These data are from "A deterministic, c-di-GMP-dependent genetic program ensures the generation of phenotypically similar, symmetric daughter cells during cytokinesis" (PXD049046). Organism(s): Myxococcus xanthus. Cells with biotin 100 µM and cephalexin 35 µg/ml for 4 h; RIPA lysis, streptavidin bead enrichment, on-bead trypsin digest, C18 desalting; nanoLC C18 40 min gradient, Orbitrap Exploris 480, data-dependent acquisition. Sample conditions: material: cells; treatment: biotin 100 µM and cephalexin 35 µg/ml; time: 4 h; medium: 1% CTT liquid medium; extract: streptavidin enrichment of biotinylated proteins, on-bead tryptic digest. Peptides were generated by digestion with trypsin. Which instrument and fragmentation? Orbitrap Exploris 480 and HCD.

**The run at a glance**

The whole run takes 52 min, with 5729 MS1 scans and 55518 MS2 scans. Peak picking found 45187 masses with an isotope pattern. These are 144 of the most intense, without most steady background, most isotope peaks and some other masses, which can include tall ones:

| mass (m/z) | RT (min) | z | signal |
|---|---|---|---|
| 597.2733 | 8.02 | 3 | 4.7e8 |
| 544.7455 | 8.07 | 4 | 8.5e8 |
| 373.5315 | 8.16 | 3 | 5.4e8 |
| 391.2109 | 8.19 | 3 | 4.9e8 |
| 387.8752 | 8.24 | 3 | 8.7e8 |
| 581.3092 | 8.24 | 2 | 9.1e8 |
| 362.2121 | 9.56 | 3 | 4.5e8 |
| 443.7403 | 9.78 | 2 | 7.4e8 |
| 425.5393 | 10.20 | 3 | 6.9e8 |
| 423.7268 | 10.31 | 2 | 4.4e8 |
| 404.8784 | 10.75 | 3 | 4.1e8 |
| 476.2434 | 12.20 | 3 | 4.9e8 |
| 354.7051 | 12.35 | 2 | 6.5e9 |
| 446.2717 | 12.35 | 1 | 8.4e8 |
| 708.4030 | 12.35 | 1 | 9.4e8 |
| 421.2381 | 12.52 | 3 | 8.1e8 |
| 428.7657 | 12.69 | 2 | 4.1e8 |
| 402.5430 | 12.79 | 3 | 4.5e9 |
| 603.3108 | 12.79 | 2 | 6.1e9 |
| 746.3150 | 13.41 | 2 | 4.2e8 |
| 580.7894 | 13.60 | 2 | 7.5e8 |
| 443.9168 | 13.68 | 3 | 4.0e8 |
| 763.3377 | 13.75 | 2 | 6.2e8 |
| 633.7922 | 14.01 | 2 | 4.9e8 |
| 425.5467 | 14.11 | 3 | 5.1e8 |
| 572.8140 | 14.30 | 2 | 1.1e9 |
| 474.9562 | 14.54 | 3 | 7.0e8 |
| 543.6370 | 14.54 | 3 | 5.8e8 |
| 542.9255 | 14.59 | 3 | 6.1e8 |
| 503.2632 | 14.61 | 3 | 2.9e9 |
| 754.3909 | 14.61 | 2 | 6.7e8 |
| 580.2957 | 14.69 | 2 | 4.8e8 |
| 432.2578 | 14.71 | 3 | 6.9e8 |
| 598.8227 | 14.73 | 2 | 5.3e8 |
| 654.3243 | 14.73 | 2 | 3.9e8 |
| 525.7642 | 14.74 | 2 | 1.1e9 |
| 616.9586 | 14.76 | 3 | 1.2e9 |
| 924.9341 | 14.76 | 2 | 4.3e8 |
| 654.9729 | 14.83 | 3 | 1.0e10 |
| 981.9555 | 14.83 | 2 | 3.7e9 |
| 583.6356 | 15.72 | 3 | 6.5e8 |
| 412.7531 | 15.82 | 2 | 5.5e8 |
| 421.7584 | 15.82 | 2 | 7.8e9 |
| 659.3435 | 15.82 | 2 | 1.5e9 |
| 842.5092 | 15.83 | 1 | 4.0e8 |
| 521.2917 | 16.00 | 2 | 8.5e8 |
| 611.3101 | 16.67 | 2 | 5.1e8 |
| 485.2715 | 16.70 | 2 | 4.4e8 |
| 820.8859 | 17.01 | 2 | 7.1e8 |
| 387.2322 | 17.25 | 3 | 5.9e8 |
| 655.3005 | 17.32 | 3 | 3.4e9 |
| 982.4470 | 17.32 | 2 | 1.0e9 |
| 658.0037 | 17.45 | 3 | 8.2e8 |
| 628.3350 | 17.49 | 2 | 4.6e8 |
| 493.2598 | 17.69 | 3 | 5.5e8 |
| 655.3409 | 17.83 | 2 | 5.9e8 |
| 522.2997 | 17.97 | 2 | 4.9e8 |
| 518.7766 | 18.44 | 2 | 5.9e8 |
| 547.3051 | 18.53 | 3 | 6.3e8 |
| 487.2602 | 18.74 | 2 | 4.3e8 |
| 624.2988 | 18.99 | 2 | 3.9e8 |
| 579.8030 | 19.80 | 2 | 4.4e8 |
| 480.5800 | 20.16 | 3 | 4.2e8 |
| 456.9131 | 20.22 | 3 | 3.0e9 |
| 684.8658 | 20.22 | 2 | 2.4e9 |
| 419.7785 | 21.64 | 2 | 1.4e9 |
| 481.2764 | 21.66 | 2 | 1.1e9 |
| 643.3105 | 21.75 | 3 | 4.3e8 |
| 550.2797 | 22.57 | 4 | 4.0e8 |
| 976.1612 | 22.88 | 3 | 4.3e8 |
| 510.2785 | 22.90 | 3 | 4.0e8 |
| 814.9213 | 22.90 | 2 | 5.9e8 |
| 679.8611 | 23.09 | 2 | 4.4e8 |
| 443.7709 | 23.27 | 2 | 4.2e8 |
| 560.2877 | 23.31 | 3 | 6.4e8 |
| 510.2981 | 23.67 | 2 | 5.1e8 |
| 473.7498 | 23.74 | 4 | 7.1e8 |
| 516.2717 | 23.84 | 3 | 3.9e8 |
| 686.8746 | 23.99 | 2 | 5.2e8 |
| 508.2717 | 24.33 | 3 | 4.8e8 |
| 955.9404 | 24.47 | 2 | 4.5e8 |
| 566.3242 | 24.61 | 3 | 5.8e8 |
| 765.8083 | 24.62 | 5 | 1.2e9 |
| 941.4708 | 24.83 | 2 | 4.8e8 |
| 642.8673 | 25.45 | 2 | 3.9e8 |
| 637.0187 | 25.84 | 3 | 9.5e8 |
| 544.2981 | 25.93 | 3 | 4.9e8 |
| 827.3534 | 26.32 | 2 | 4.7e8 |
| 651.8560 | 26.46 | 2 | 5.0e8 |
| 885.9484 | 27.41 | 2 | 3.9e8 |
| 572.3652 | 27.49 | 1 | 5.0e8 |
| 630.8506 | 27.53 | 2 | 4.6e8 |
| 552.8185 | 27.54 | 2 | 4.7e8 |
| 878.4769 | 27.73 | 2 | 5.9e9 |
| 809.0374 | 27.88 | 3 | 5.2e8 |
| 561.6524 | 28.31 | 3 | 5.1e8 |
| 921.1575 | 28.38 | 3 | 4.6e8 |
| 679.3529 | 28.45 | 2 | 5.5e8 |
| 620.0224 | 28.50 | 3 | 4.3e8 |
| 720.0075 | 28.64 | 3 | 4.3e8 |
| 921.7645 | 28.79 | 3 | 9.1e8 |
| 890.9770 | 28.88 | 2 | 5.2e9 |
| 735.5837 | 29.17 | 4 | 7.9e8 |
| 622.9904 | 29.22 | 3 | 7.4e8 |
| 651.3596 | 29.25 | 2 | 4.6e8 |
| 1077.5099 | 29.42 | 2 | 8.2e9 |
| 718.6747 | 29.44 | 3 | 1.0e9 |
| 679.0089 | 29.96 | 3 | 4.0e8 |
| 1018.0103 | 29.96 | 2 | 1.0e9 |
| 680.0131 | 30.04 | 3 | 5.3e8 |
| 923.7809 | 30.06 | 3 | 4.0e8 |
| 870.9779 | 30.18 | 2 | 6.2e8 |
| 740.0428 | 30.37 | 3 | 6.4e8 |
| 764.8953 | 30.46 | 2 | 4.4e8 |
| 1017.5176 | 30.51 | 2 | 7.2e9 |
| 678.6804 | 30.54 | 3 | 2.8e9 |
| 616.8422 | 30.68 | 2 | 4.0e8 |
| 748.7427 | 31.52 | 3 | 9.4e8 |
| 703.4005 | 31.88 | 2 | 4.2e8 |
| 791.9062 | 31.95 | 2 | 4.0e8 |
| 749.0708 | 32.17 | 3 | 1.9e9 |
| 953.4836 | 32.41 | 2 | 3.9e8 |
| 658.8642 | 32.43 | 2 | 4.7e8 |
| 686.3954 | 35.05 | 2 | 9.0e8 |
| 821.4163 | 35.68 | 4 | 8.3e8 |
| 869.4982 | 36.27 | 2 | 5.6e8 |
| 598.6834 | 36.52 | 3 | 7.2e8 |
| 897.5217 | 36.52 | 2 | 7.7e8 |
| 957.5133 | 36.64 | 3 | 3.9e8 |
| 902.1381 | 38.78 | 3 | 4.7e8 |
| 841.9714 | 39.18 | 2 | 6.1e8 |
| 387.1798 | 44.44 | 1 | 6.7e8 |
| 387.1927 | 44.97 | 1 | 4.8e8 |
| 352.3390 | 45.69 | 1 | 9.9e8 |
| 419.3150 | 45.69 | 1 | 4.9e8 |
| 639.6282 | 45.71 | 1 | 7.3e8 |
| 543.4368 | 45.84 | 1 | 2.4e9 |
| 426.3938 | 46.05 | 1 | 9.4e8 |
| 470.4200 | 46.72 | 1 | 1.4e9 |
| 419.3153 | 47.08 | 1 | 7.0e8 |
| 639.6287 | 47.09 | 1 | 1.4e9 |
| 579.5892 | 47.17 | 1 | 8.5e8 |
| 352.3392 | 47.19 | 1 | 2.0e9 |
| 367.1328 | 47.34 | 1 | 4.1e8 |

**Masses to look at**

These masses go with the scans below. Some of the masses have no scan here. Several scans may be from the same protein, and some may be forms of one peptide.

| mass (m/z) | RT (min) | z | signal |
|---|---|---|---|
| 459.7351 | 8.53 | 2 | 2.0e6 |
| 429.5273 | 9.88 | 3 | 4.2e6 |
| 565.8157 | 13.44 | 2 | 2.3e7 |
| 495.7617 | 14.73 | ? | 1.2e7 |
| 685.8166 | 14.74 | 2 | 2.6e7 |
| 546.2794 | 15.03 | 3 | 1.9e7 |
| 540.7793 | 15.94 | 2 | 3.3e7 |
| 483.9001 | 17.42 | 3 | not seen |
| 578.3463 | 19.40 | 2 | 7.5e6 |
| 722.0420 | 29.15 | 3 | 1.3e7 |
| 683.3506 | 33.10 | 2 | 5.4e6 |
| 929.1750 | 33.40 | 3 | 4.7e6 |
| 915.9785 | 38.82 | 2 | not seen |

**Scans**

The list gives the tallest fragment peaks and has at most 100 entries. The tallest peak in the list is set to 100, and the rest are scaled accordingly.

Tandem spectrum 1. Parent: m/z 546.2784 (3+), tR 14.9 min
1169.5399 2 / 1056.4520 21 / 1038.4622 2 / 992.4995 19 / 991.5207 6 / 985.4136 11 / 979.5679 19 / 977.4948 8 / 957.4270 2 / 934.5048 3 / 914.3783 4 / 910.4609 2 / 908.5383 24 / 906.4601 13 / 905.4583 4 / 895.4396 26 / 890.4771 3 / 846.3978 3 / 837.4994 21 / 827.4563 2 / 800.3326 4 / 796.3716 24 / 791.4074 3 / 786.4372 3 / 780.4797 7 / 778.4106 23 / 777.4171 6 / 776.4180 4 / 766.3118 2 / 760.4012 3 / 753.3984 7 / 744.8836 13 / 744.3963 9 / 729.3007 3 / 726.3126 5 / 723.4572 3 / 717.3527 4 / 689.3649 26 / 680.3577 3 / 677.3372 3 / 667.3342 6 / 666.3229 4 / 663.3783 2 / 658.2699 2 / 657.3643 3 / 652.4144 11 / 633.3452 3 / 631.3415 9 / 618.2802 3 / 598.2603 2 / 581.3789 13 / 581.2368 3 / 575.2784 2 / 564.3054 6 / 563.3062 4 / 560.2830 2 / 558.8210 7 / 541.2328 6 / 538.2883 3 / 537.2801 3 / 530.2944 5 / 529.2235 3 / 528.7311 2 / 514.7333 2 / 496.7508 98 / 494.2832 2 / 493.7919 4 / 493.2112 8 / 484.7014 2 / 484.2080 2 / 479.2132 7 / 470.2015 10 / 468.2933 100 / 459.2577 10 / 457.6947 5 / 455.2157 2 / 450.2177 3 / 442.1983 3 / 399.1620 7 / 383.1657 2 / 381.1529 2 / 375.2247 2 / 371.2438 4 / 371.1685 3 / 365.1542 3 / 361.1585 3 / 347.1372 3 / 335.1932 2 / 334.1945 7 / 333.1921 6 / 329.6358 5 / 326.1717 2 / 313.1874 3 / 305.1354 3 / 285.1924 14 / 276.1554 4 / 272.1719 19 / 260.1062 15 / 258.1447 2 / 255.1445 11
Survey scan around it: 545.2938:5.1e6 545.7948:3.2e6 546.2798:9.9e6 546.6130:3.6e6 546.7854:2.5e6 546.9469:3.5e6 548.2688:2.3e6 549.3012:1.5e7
Hits: {"MQSSSHAAGGAALPVPR": "99%"}
From: Cytochrome c oxidase subunit 3 family protein (HNV28_35305, A0A7Y4MVC7)
Explained peaks: y2-NH3 255.1445; b2 260.1062; y2 272.1719; internal-GAAL 313.1874; b6++ 329.6358; b3 347.1372; b7++ 365.1542; y3 371.2438; internal-SSHA 383.1657; internal-SSSH 399.1620; b10++ 457.6947; y4 468.2933; b11-H2O++ 484.2080; b11-NH3++ 484.7014; b11++ 493.2112; b12++ 528.7311; y12++ 558.8210; y5 581.3789; y6 652.4144; b6 658.2699; y15-H2O++ 680.3577; y15++ 689.3649; y7 723.4572; b7 729.3007; y16-H2O++ 744.3963; y16-NH3++ 744.8836; y16++ 753.3984; y8 780.4797; b8 800.3326; y9 837.4994; y10 908.5383; b10 914.3783; a11 957.4270; y11 979.5679; b11 985.4136; b12-H2O 1038.4622; b12 1056.4520; b13 1169.5399
Apparently also in the isolation window: VPVEEYVEK [z=2] - y2 276.1554; y3 375.2247; y4 538.2883; y5 667.3342; y6 796.3716; y7 895.4396; y8 992.4995

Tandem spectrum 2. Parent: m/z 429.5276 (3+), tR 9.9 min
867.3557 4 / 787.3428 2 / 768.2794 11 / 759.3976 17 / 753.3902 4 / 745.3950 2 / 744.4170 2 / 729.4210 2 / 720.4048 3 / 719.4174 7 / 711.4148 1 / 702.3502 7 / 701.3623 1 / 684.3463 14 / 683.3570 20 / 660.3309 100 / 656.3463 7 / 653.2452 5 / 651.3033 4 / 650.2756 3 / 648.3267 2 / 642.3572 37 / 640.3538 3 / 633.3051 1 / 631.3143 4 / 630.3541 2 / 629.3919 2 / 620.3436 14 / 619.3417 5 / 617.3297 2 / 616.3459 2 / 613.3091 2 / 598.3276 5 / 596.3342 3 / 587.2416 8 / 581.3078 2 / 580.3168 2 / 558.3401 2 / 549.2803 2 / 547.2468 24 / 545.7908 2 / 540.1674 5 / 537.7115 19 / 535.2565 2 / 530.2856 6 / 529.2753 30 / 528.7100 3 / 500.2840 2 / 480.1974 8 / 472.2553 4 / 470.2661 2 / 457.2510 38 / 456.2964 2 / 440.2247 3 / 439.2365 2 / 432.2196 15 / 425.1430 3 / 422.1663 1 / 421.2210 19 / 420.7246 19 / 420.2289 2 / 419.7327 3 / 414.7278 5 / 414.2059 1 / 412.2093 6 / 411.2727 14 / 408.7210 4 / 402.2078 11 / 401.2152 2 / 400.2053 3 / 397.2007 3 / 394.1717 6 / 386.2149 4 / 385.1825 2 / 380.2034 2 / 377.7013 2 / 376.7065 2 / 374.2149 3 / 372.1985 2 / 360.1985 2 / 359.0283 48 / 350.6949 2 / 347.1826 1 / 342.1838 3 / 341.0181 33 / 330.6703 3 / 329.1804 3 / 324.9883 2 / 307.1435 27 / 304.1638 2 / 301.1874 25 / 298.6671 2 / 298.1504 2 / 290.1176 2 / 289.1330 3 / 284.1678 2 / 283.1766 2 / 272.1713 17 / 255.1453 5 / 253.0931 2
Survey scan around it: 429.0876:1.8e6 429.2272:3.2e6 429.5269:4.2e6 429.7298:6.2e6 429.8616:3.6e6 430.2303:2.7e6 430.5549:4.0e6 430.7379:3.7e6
Hits: {"LVDGDHDIDC(cam)K": "90%"}
From: Protein YjdM (BHS09_30820, A0AAE6G503)
Explained peaks: y2-H2O 289.1330; y2-NH3 290.1176; y2 307.1435; y6++ 394.1717; y3 422.1663; y8++ 480.1974; y9-H2O++ 528.7100; y4 535.2565; y9++ 537.7115; y10++ 587.2416; y5 650.2756; y6 787.3428
Apparently also in the isolation window: SQLGAEPR [z=2] - y2 272.1713; b3 329.1804; y3 401.2152; y5 529.2753; y6 642.3572

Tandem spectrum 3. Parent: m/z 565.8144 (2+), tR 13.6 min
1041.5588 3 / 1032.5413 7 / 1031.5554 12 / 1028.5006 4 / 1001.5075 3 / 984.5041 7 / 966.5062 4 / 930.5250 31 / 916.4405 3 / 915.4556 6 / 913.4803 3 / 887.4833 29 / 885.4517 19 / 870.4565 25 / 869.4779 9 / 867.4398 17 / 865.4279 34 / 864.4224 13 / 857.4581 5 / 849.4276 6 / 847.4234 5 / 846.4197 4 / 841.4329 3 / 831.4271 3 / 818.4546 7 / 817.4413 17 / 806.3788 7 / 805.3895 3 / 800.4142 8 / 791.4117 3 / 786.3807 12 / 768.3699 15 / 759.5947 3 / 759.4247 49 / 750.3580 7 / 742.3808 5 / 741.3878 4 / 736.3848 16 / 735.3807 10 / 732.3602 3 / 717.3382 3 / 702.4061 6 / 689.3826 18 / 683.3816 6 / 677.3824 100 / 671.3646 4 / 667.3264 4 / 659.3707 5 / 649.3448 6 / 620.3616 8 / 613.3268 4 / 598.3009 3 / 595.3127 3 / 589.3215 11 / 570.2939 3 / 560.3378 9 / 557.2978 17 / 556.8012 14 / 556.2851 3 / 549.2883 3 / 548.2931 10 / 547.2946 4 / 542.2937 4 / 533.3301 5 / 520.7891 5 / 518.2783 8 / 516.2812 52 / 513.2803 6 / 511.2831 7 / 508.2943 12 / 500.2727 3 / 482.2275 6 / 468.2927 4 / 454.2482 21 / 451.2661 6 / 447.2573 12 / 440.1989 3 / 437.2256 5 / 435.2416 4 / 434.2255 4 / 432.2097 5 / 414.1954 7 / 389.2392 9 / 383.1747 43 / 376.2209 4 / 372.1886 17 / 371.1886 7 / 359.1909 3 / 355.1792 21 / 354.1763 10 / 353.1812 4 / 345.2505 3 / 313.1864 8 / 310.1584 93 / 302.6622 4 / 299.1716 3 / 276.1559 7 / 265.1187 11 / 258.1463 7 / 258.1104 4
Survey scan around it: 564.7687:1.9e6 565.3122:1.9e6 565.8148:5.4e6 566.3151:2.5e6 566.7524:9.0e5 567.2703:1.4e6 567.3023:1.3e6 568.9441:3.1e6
Hits: {"VK(bio)GSSTVVK": "90%"}
From: Protein YjdM (BHS09_30820, A0AAE6G503)
Explained peaks: y3 345.2505; b7-H2O++ 434.2255; b2-NH3 437.2256; b2 454.2482; y8++ 516.2812; y5 533.3301; p-NH3++ 557.2978; b4 598.3009; y6 620.3616; y7-H2O 659.3707; b5-H2O 667.3264; y7 677.3824; b6-H2O 768.3699; b6 786.3807; a7 857.4581; b7-H2O 867.4398; b7 885.4517; b8-H2O 966.5062; y8 1031.5554

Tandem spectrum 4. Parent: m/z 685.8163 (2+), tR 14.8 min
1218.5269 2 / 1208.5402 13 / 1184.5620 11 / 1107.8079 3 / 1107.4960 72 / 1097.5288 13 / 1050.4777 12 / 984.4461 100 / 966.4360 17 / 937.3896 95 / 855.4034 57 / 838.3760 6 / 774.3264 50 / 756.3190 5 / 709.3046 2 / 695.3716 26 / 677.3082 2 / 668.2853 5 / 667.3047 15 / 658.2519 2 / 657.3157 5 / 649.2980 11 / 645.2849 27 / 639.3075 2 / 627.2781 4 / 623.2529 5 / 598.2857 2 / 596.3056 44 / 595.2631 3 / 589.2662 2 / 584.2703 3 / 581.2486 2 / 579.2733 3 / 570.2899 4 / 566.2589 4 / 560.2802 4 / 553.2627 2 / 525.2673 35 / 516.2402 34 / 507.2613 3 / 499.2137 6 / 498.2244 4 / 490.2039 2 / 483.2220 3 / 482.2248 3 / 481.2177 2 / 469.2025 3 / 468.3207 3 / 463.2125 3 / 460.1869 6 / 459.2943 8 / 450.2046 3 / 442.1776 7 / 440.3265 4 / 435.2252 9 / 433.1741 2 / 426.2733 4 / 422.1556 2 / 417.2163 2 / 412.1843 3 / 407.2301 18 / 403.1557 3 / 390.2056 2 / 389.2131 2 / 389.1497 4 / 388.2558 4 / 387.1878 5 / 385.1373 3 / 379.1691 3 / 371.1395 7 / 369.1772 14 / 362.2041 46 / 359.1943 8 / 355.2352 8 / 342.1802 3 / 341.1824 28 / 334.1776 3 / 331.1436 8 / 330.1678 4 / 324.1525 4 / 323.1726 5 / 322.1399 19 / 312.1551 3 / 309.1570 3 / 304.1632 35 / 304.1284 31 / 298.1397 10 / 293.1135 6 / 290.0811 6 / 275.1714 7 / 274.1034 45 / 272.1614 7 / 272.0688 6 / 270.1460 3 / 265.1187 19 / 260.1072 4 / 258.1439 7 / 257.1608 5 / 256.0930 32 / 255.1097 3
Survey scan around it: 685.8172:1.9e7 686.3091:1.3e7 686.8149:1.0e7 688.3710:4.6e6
Hits: {"ADSIEC(cam)VAYSQK": "99%"}
From: Protein ImpD (BHS09_23825, A0AAE6G2F2)
Explained peaks: b3-H2O 256.0930; y2-H2O 257.1608; y2-NH3 258.1439; internal-C(cam)V 260.1072; internal-EC(cam)-H2O 272.0688; b3 274.1034; y2 275.1714; internal-EC(cam) 290.0811; internal-AYS-H2O 304.1284; internal-SIE-H2O 312.1551; internal-AYS 322.1399; internal-SIE 330.1678; internal-C(cam)VA 331.1436; internal-VAY 334.1776; a4 359.1943; y3 362.2041; b4-H2O 369.1772; internal-EC(cam)V-H2O 371.1395; b4 387.1878; internal-EC(cam)V 389.1497; internal-EC(cam)VA 460.1869; b5-H2O 498.2244; y4-H2O 507.2613; y4 525.2673; y5-NH3 579.2733; y10-NH3++ 584.2703; y5 596.3056; b6-H2O 658.2519; p-NH3++ 677.3082; y6 695.3716; y7-NH3 838.3760; y7 855.4034; y8-H2O 966.4360; y8 984.4461; y9 1097.5288; y10 1184.5620

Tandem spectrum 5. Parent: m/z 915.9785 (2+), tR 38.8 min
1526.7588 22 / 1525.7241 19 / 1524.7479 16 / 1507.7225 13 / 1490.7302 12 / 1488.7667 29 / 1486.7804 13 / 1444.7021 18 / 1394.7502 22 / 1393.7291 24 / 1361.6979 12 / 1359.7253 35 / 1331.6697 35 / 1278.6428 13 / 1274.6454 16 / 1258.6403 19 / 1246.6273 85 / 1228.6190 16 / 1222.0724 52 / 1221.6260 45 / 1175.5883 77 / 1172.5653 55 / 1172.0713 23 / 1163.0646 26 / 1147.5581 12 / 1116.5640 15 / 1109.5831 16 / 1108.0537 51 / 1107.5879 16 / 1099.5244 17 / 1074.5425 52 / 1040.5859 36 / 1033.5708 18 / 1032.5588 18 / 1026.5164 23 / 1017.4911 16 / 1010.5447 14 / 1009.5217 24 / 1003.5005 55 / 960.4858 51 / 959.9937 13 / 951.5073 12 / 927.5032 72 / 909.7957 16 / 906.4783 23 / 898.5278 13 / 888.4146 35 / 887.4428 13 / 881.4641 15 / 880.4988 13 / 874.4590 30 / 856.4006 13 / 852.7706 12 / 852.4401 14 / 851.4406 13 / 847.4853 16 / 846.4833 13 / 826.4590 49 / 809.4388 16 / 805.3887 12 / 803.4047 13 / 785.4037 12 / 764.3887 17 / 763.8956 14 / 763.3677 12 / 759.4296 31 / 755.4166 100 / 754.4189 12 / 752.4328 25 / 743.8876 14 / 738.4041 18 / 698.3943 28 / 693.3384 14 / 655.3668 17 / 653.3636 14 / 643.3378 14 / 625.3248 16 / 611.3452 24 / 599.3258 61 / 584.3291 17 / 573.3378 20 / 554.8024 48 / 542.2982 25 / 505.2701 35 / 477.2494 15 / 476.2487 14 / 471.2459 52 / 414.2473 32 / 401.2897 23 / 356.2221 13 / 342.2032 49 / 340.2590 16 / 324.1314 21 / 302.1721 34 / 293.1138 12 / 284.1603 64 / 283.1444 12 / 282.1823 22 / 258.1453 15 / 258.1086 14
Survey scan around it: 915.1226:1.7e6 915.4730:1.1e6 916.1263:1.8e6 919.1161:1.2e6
Hits: {"DLLELATAEDSVGDLLR via the M+1 peak": "50%", "DLIELATAEDSVGDLLR via the M+1 peak": "50%"}
Mass alone cannot separate the I and L versions.
From: Sigma-54 dependent transcriptional regulator, Fis family (MXAN_1565, Q1DC06)
Explained peaks under the best match: b3 342.2032; y3 401.2897; b4 471.2459; y5 573.3378; b5 584.3291; b6 655.3668; b7-H2O 738.4041; y7 759.4296; b8-H2O 809.4388; y8 874.4590; p-H2O++ 906.4783; y9 1003.5005; y10 1074.5425; y11 1175.5883; y12-H2O 1228.6190; y12 1246.6273; y13 1359.7253; y14 1488.7667; b15-H2O 1524.7479

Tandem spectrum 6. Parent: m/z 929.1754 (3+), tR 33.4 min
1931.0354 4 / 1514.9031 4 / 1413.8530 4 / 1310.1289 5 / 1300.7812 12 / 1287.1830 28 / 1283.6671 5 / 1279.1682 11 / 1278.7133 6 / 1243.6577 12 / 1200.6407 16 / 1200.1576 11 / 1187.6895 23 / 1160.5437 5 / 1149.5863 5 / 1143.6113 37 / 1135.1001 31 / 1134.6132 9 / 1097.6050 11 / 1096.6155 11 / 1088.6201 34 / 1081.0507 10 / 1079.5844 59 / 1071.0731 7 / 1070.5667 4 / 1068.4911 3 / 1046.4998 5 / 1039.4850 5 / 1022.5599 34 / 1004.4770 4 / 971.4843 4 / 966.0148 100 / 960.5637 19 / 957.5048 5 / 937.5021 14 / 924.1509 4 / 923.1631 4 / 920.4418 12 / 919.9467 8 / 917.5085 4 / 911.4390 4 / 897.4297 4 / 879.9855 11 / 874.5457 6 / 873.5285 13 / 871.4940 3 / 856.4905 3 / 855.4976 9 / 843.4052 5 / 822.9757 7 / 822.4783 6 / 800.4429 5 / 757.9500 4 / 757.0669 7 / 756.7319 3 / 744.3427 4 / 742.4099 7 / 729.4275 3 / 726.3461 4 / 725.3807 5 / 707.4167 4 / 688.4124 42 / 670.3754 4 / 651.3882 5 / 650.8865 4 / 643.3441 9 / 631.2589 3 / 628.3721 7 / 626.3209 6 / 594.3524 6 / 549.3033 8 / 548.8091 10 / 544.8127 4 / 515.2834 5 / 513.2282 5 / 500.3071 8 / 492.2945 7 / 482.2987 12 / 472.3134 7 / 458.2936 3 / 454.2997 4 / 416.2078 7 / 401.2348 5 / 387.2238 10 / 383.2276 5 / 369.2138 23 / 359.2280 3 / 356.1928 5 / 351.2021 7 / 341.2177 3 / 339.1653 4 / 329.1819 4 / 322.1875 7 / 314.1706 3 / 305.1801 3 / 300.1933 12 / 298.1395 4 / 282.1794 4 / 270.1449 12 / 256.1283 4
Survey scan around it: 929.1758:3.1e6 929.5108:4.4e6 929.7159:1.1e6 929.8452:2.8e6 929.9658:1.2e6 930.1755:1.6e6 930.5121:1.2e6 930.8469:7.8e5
Hits: {"IVSSLQNLGDDETLLVQSGKPVGIFR": "99%"}
From: Urocanate hydratase (hutU, A0A7Y4IFI8)
Explained peaks: b3-H2O 282.1794; b3 300.1933; y2 322.1875; internal-SLQ 329.1819; internal-LVQ 341.2177; internal-LQN 356.1928; a4 359.2280; b4-H2O 369.2138; b4 387.2238; internal-LLVQ 454.2997; a5 472.3134; b5-H2O 482.2987; y4 492.2945; b5 500.3071; y10++ 544.8127; y11++ 594.3524; b6 628.3721; y12++ 650.8865; y12++ iso1 651.3882; y6 688.4124; b7-NH3 725.3807; b7 742.4099; y14++ 757.9500; y15++ 822.4783; y15++ iso1 822.9757; b8 855.4976; y8-NH3 856.4905; y16-NH3++ 871.4940; y8 873.5285; y16++ 879.9855; p-H2O+++ 923.1631; y17++ 937.5021; y18-NH3++ 957.5048; y9 960.5637; y18++ 966.0148; y19++ 1022.5599; y20-H2O++ 1070.5667; y20-NH3++ 1071.0731; y20++ 1079.5844; y10 1088.6201; y21-H2O++ 1134.6132; y21-NH3++ 1135.1001; y21++ 1143.6113; y11 1187.6895; y22++ 1200.1576; y23++ 1243.6577; y24++ 1287.1830; y12 1300.7812; y13 1413.8530; y14 1514.9031; y18 1931.0354

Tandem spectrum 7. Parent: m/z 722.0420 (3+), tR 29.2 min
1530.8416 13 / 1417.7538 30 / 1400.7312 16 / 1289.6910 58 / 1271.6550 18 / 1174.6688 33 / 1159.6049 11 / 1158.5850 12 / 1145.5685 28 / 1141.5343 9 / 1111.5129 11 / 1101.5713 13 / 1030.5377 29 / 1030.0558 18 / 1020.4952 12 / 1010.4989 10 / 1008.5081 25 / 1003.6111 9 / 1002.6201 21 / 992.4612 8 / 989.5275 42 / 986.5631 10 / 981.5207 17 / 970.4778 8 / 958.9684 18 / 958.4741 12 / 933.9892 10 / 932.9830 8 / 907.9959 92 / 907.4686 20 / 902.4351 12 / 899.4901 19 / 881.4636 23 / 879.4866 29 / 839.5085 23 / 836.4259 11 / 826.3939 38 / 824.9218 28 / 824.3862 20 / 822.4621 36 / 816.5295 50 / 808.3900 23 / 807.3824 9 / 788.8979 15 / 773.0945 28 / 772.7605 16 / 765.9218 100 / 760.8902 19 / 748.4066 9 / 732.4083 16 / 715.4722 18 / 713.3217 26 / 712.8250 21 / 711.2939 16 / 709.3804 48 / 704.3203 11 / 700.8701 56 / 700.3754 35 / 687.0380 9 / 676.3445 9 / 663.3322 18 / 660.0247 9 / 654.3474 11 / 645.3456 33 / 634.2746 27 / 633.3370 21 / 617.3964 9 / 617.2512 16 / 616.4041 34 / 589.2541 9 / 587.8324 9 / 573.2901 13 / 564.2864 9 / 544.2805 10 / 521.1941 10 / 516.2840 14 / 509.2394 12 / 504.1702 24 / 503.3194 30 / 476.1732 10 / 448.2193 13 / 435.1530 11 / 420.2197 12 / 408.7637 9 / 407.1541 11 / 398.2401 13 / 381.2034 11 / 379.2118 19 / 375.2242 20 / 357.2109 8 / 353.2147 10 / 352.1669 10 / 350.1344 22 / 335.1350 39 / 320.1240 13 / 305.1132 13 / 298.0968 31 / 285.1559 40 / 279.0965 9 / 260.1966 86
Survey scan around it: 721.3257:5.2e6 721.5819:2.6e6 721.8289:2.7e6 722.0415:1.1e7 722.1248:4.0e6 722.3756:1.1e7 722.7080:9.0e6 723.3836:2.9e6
Hits: {"DAYGNLLQDGDSVTVIKDLK": "99%"}
From: Protein YjdM (BHS09_30820, A0AAE6G503)
Explained peaks: y2 260.1966; internal-GNL 285.1559; internal-YGN 335.1350; b3 350.1344; y3-H2O 357.2109; y3 375.2242; internal-GNLL 398.2401; b4 407.1541; y7++ 408.7637; internal-YGNL 448.2193; y4 503.3194; b5-NH3 504.1702; b5 521.1941; y11++ 587.8324; y5 616.4041; b6-NH3 617.2512; y12++ 645.3456; y18+++ 660.0247; y13-H2O++ 700.3754; y13-NH3++ 700.8701; y13++ 709.3804; y6 715.4722; y14++ 765.9218; y15++ 822.4621; y16++ 879.4866; y17-NH3++ 899.4901; y17++ 907.9959; y18++ 989.5275; y9 1002.6201; y11 1174.6688; y12 1289.6910; y13-NH3 1400.7312; y13 1417.7538; y14 1530.8416

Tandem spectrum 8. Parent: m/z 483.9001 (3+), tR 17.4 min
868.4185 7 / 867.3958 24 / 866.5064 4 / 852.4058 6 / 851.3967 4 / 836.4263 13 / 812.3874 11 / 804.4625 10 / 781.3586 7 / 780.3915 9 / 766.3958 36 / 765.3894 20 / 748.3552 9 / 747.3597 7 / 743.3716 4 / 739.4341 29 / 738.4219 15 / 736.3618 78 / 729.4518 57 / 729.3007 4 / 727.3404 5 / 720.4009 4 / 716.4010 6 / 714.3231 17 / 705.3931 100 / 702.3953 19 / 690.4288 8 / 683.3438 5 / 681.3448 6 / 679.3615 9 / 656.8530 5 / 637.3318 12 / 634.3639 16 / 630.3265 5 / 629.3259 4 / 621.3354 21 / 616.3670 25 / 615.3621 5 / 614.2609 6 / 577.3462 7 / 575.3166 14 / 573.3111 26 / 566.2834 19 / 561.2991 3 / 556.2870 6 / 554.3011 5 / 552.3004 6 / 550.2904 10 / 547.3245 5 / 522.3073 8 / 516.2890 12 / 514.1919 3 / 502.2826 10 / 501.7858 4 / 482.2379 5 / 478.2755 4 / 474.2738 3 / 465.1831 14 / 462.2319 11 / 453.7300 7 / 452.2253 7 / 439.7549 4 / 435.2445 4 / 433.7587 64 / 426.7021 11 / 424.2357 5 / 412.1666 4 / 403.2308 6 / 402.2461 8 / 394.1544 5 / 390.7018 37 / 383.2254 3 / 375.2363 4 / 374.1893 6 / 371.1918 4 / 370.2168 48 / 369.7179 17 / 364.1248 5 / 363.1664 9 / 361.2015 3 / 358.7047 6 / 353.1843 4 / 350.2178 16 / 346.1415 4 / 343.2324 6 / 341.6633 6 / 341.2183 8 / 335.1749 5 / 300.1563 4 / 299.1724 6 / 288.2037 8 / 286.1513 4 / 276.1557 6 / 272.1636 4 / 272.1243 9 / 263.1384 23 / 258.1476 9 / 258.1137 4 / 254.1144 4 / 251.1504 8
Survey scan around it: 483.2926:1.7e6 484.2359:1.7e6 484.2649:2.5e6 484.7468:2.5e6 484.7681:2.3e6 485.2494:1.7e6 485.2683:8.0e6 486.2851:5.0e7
Hits: {"AGSHVFDYGNNLR": "90%"}
From: Urocanate hydratase (hutU, A0A7Y4IFI8)
Explained peaks: y2 288.2037; y3 402.2461; b5 452.2253; y4 516.2890; y5-NH3 556.2870; y5 573.3111; b7 714.3231; y7 851.3967
Apparently also in the isolation window: VHIINLEK [z=2] - y2 276.1557; b3 350.2178; b5 577.3462; y5 616.3670; b6 690.4288; y6 729.4518; y7 866.5064

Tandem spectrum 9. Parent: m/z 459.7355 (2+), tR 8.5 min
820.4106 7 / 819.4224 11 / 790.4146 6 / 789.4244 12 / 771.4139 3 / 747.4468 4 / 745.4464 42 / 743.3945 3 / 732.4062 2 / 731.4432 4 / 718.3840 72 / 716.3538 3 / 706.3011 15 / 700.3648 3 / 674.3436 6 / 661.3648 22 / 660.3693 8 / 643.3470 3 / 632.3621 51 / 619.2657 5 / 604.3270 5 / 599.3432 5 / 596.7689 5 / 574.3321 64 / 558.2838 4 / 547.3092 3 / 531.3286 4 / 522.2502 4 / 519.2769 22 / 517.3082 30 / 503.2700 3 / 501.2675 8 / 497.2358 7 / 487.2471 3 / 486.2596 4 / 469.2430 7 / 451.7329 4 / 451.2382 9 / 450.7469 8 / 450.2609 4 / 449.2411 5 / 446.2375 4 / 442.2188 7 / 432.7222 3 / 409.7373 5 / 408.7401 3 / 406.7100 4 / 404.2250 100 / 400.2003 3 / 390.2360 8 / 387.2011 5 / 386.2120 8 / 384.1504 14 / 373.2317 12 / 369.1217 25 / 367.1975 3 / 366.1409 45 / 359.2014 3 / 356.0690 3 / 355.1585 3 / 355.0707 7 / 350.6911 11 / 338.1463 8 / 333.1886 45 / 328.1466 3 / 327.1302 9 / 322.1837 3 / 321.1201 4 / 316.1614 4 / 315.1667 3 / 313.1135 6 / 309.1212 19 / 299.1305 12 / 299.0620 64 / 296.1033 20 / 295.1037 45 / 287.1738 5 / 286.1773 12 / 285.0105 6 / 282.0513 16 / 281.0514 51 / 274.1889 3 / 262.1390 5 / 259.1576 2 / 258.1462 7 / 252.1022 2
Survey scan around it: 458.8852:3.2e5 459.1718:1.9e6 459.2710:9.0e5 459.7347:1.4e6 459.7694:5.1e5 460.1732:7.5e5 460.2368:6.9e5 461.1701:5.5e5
Hits: {"EAGSGLATGR": "99%"}
From: Protein ImpD (BHS09_23825, A0AAE6G2F2)
Explained peaks: internal-SGL 258.1462; y5++ 259.1576; internal-GSGL 315.1667; y3-NH3 316.1614; y7-H2O++ 322.1837; b4-H2O 327.1302; y3 333.1886; y8-H2O++ 350.6911; b5-H2O 384.1504; y4-H2O 386.2120; y4-NH3 387.2011; y4 404.2250; b6-H2O 497.2358; y5 517.3082; y6 574.3321; y7-H2O 643.3470; y7 661.3648; y8-H2O 700.3648; y8 718.3840; y9-H2O 771.4139; y9 789.4244
Apparently also in the isolation window: TAIIEKDK [z=2] - y2 262.1390; b3 286.1773; y3 390.2360; y4 519.2769; y5 632.3621; y6 745.4464

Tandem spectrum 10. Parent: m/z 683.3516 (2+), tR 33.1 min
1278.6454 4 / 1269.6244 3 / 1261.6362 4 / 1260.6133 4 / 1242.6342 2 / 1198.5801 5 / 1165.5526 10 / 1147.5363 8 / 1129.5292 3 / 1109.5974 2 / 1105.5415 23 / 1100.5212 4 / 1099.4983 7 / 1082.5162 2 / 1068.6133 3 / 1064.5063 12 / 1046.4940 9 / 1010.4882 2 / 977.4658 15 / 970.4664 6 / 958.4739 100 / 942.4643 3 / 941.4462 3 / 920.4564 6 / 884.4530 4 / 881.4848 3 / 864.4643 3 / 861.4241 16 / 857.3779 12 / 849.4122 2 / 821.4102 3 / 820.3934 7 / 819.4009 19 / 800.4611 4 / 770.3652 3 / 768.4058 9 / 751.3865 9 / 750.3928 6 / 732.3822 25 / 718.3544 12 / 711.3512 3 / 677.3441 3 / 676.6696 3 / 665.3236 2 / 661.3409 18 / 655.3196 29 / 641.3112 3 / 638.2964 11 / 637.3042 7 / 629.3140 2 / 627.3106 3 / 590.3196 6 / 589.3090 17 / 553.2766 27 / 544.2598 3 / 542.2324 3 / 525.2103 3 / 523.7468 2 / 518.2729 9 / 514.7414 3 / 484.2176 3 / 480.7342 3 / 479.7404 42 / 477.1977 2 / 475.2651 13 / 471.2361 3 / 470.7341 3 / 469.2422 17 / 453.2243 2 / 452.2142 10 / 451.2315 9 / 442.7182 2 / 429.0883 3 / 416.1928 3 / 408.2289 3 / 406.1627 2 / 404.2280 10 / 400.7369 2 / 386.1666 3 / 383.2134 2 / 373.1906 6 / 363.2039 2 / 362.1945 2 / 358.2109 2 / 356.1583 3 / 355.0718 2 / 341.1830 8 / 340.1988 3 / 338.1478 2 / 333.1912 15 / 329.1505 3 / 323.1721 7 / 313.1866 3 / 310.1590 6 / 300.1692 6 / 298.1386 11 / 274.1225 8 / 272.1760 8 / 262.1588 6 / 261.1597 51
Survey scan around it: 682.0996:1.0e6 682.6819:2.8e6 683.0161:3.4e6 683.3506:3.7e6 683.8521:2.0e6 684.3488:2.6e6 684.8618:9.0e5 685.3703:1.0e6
Hits: {"FLFPEAWAAASR": "99%"}
From: Cytochrome c oxidase subunit 3 family protein (HNV28_35305, A0A7Y4MVC7)
Explained peaks: b2 261.1597; internal-PEA 298.1386; y3 333.1912; internal-LFP 358.2109; y4 404.2280; b3 408.2289; y9-H2O++ 470.7341; y9-NH3++ 471.2361; y5 475.2651; y9++ 479.7404; internal-PEAW 484.2176; y10++ 553.2766; y6 661.3409; y7 732.3822; y8 861.4241; y9-NH3 941.4462; y9 958.4739; y10 1105.5415

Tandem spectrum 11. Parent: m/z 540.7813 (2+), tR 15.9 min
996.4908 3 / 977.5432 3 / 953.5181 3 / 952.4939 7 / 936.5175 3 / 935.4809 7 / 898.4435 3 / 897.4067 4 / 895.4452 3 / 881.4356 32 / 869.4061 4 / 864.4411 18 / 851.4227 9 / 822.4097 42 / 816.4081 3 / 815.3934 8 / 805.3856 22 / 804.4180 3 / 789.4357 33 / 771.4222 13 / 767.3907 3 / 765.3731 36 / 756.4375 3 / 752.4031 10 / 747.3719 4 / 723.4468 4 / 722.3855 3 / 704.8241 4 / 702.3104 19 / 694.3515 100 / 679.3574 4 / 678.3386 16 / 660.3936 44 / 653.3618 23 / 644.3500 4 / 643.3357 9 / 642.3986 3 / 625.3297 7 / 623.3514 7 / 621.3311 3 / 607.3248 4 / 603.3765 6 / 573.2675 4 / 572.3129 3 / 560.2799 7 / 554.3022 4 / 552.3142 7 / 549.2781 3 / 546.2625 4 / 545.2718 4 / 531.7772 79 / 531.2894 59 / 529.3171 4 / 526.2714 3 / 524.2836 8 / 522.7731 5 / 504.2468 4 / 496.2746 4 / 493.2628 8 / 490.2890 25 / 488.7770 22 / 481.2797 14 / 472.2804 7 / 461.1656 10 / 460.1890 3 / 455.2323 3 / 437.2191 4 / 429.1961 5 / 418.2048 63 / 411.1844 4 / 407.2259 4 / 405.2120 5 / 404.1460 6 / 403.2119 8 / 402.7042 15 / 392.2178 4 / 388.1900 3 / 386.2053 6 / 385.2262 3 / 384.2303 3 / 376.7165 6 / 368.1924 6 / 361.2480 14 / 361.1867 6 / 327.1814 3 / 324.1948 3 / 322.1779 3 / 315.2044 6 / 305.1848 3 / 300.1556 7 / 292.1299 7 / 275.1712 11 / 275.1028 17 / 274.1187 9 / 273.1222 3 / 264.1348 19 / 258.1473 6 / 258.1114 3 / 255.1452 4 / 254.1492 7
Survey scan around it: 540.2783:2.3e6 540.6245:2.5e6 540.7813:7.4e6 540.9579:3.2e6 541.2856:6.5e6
Hits: {"QYEGIEITK": "99%"}
From: Protein ImpD (BHS09_23825, A0AAE6G2F2)
Explained peaks: a2 264.1348; b2-H2O 274.1187; b2-NH3 275.1028; b2 292.1299; internal-EGI 300.1556; y3 361.2480; b3-NH3 404.1460; internal-EGIE 429.1961; b4-H2O 460.1890; b4-NH3 461.1656; y4-H2O 472.2804; y4 490.2890; p-H2O++ 531.7772; b5-H2O 573.2675; y5 603.3765; y6 660.3936; b6-H2O 702.3104; y7-H2O 771.4222; y7 789.4357; b7-H2O 815.3934; y8-NH3 935.4809; y8 952.4939
Apparently also in the isolation window: GSLQYLGEGR [z=2] - b3 258.1473; y3 361.1867; b4 386.2053; y4 418.2048; y5 531.2894; y6 694.3515; y7 822.4097

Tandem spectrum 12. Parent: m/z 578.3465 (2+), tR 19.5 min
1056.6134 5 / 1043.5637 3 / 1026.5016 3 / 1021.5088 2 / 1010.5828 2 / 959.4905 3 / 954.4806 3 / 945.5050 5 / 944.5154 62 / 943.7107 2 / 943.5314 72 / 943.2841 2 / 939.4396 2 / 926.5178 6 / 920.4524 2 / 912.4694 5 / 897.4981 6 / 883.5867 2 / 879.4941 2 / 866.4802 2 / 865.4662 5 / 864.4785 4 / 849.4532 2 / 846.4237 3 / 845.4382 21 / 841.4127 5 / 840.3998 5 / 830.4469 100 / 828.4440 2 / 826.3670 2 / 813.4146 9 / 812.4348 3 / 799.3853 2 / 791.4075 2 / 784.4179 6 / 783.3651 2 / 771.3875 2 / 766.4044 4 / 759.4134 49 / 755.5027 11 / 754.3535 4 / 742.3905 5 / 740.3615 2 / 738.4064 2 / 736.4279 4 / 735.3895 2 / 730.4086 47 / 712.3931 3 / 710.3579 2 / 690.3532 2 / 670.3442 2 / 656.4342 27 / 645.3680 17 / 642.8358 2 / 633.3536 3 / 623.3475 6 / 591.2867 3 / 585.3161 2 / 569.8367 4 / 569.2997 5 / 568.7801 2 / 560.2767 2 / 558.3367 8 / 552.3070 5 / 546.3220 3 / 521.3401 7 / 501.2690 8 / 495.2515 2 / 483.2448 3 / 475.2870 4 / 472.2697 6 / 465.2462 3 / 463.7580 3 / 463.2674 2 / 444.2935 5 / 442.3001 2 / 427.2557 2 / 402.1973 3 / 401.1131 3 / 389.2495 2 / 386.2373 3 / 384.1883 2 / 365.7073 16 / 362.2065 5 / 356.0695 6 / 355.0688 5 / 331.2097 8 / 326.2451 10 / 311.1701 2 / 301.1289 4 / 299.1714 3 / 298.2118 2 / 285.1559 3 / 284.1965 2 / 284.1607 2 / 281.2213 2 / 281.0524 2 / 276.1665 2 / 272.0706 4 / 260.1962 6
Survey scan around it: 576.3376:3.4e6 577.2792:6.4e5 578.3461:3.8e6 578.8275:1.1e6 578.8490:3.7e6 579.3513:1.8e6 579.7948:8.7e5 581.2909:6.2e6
Hits: {"VLIANSNLVGR": "99%"}
From: Urocanate hydratase (hutU, A0A7Y4IFI8)
Explained peaks: internal-LIA 298.2118; internal-IAN 299.1714; b3 326.2451; y3 331.2097; y4 444.2935; y9-H2O++ 463.2674; y9-NH3++ 463.7580; y9++ 472.2697; y5 558.3367; p-NH3++ 569.8367; y6 645.3680; b7 712.3931; y7-NH3 742.3905; y7 759.4134; y8-H2O 812.4348; y8-NH3 813.4146; y8 830.4469; y9 943.5314; y10 1056.6134
Apparently also in the isolation window: DGTKVPVSILK [z=2] - y2 260.1962; b4 402.1973; b5 501.2690; y6 656.4342; y7 755.5027; b8 784.4179; b9 897.4981; b10 1010.5828

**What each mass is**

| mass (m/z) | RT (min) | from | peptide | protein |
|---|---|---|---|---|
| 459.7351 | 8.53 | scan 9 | EAGSGLATGR | Protein ImpD (A0AAE6G2F2) |
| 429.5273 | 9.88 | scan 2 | LVDGDHDIDC(cam)K | Protein YjdM (A0AAE6G503) |
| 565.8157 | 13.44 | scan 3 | VK(bio)GSSTVVK | Protein YjdM (A0AAE6G503) |
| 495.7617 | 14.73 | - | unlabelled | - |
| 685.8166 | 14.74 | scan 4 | ADSIEC(cam)VAYSQK | Protein ImpD (A0AAE6G2F2) |
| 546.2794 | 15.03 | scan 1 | MQSSSHAAGGAALPVPR | Cytochrome c oxidase subunit 3 family protein (A0A7Y4MVC7) |
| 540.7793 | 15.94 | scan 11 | QYEGIEITK | Protein ImpD (A0AAE6G2F2) |
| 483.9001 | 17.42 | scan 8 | AGSHVFDYGNNLR | hutU |
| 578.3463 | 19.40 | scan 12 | VLIANSNLVGR | hutU |
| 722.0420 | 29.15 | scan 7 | DAYGNLLQDGDSVTVIKDLK | Protein YjdM (A0AAE6G503) |
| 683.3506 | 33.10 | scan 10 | FLFPEAWAAASR | Cytochrome c oxidase subunit 3 family protein (A0A7Y4MVC7) |
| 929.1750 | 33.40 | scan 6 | IVSSLQNLGDDETLLVQSGKPVGIFR | hutU |
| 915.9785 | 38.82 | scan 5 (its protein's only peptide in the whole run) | DLLELATAEDSVGDLLR via the M+1 peak (I or L uncertain) | Sigma-54 dependent transcriptional regulator, Fis family (Q1DC06) (rests on one peptide) |

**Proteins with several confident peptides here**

- Scans 1 and 10: 2 peptides of Cytochrome c oxidase subunit 3 family protein (HNV28_35305, A0A7Y4MVC7). These scans cover residues 1-17 and 59-70 of its 222 residues.
- Scans 2, 3 and 7: 3 peptides of Protein YjdM (BHS09_30820, A0AAE6G503). These scans cover residues 48-76 and 86-96 of its 113 residues.
- Scans 4, 9 and 11: 3 peptides of Protein ImpD (BHS09_23825, A0AAE6G2F2). These scans cover residues 28-39, 45-54 and 56-64 of its 163 residues.
- Scans 6, 8 and 12: 3 peptides of Urocanate hydratase (hutU, A0A7Y4IFI8). These scans cover residues 61-86, 94-104 and 310-322 of its 551 residues.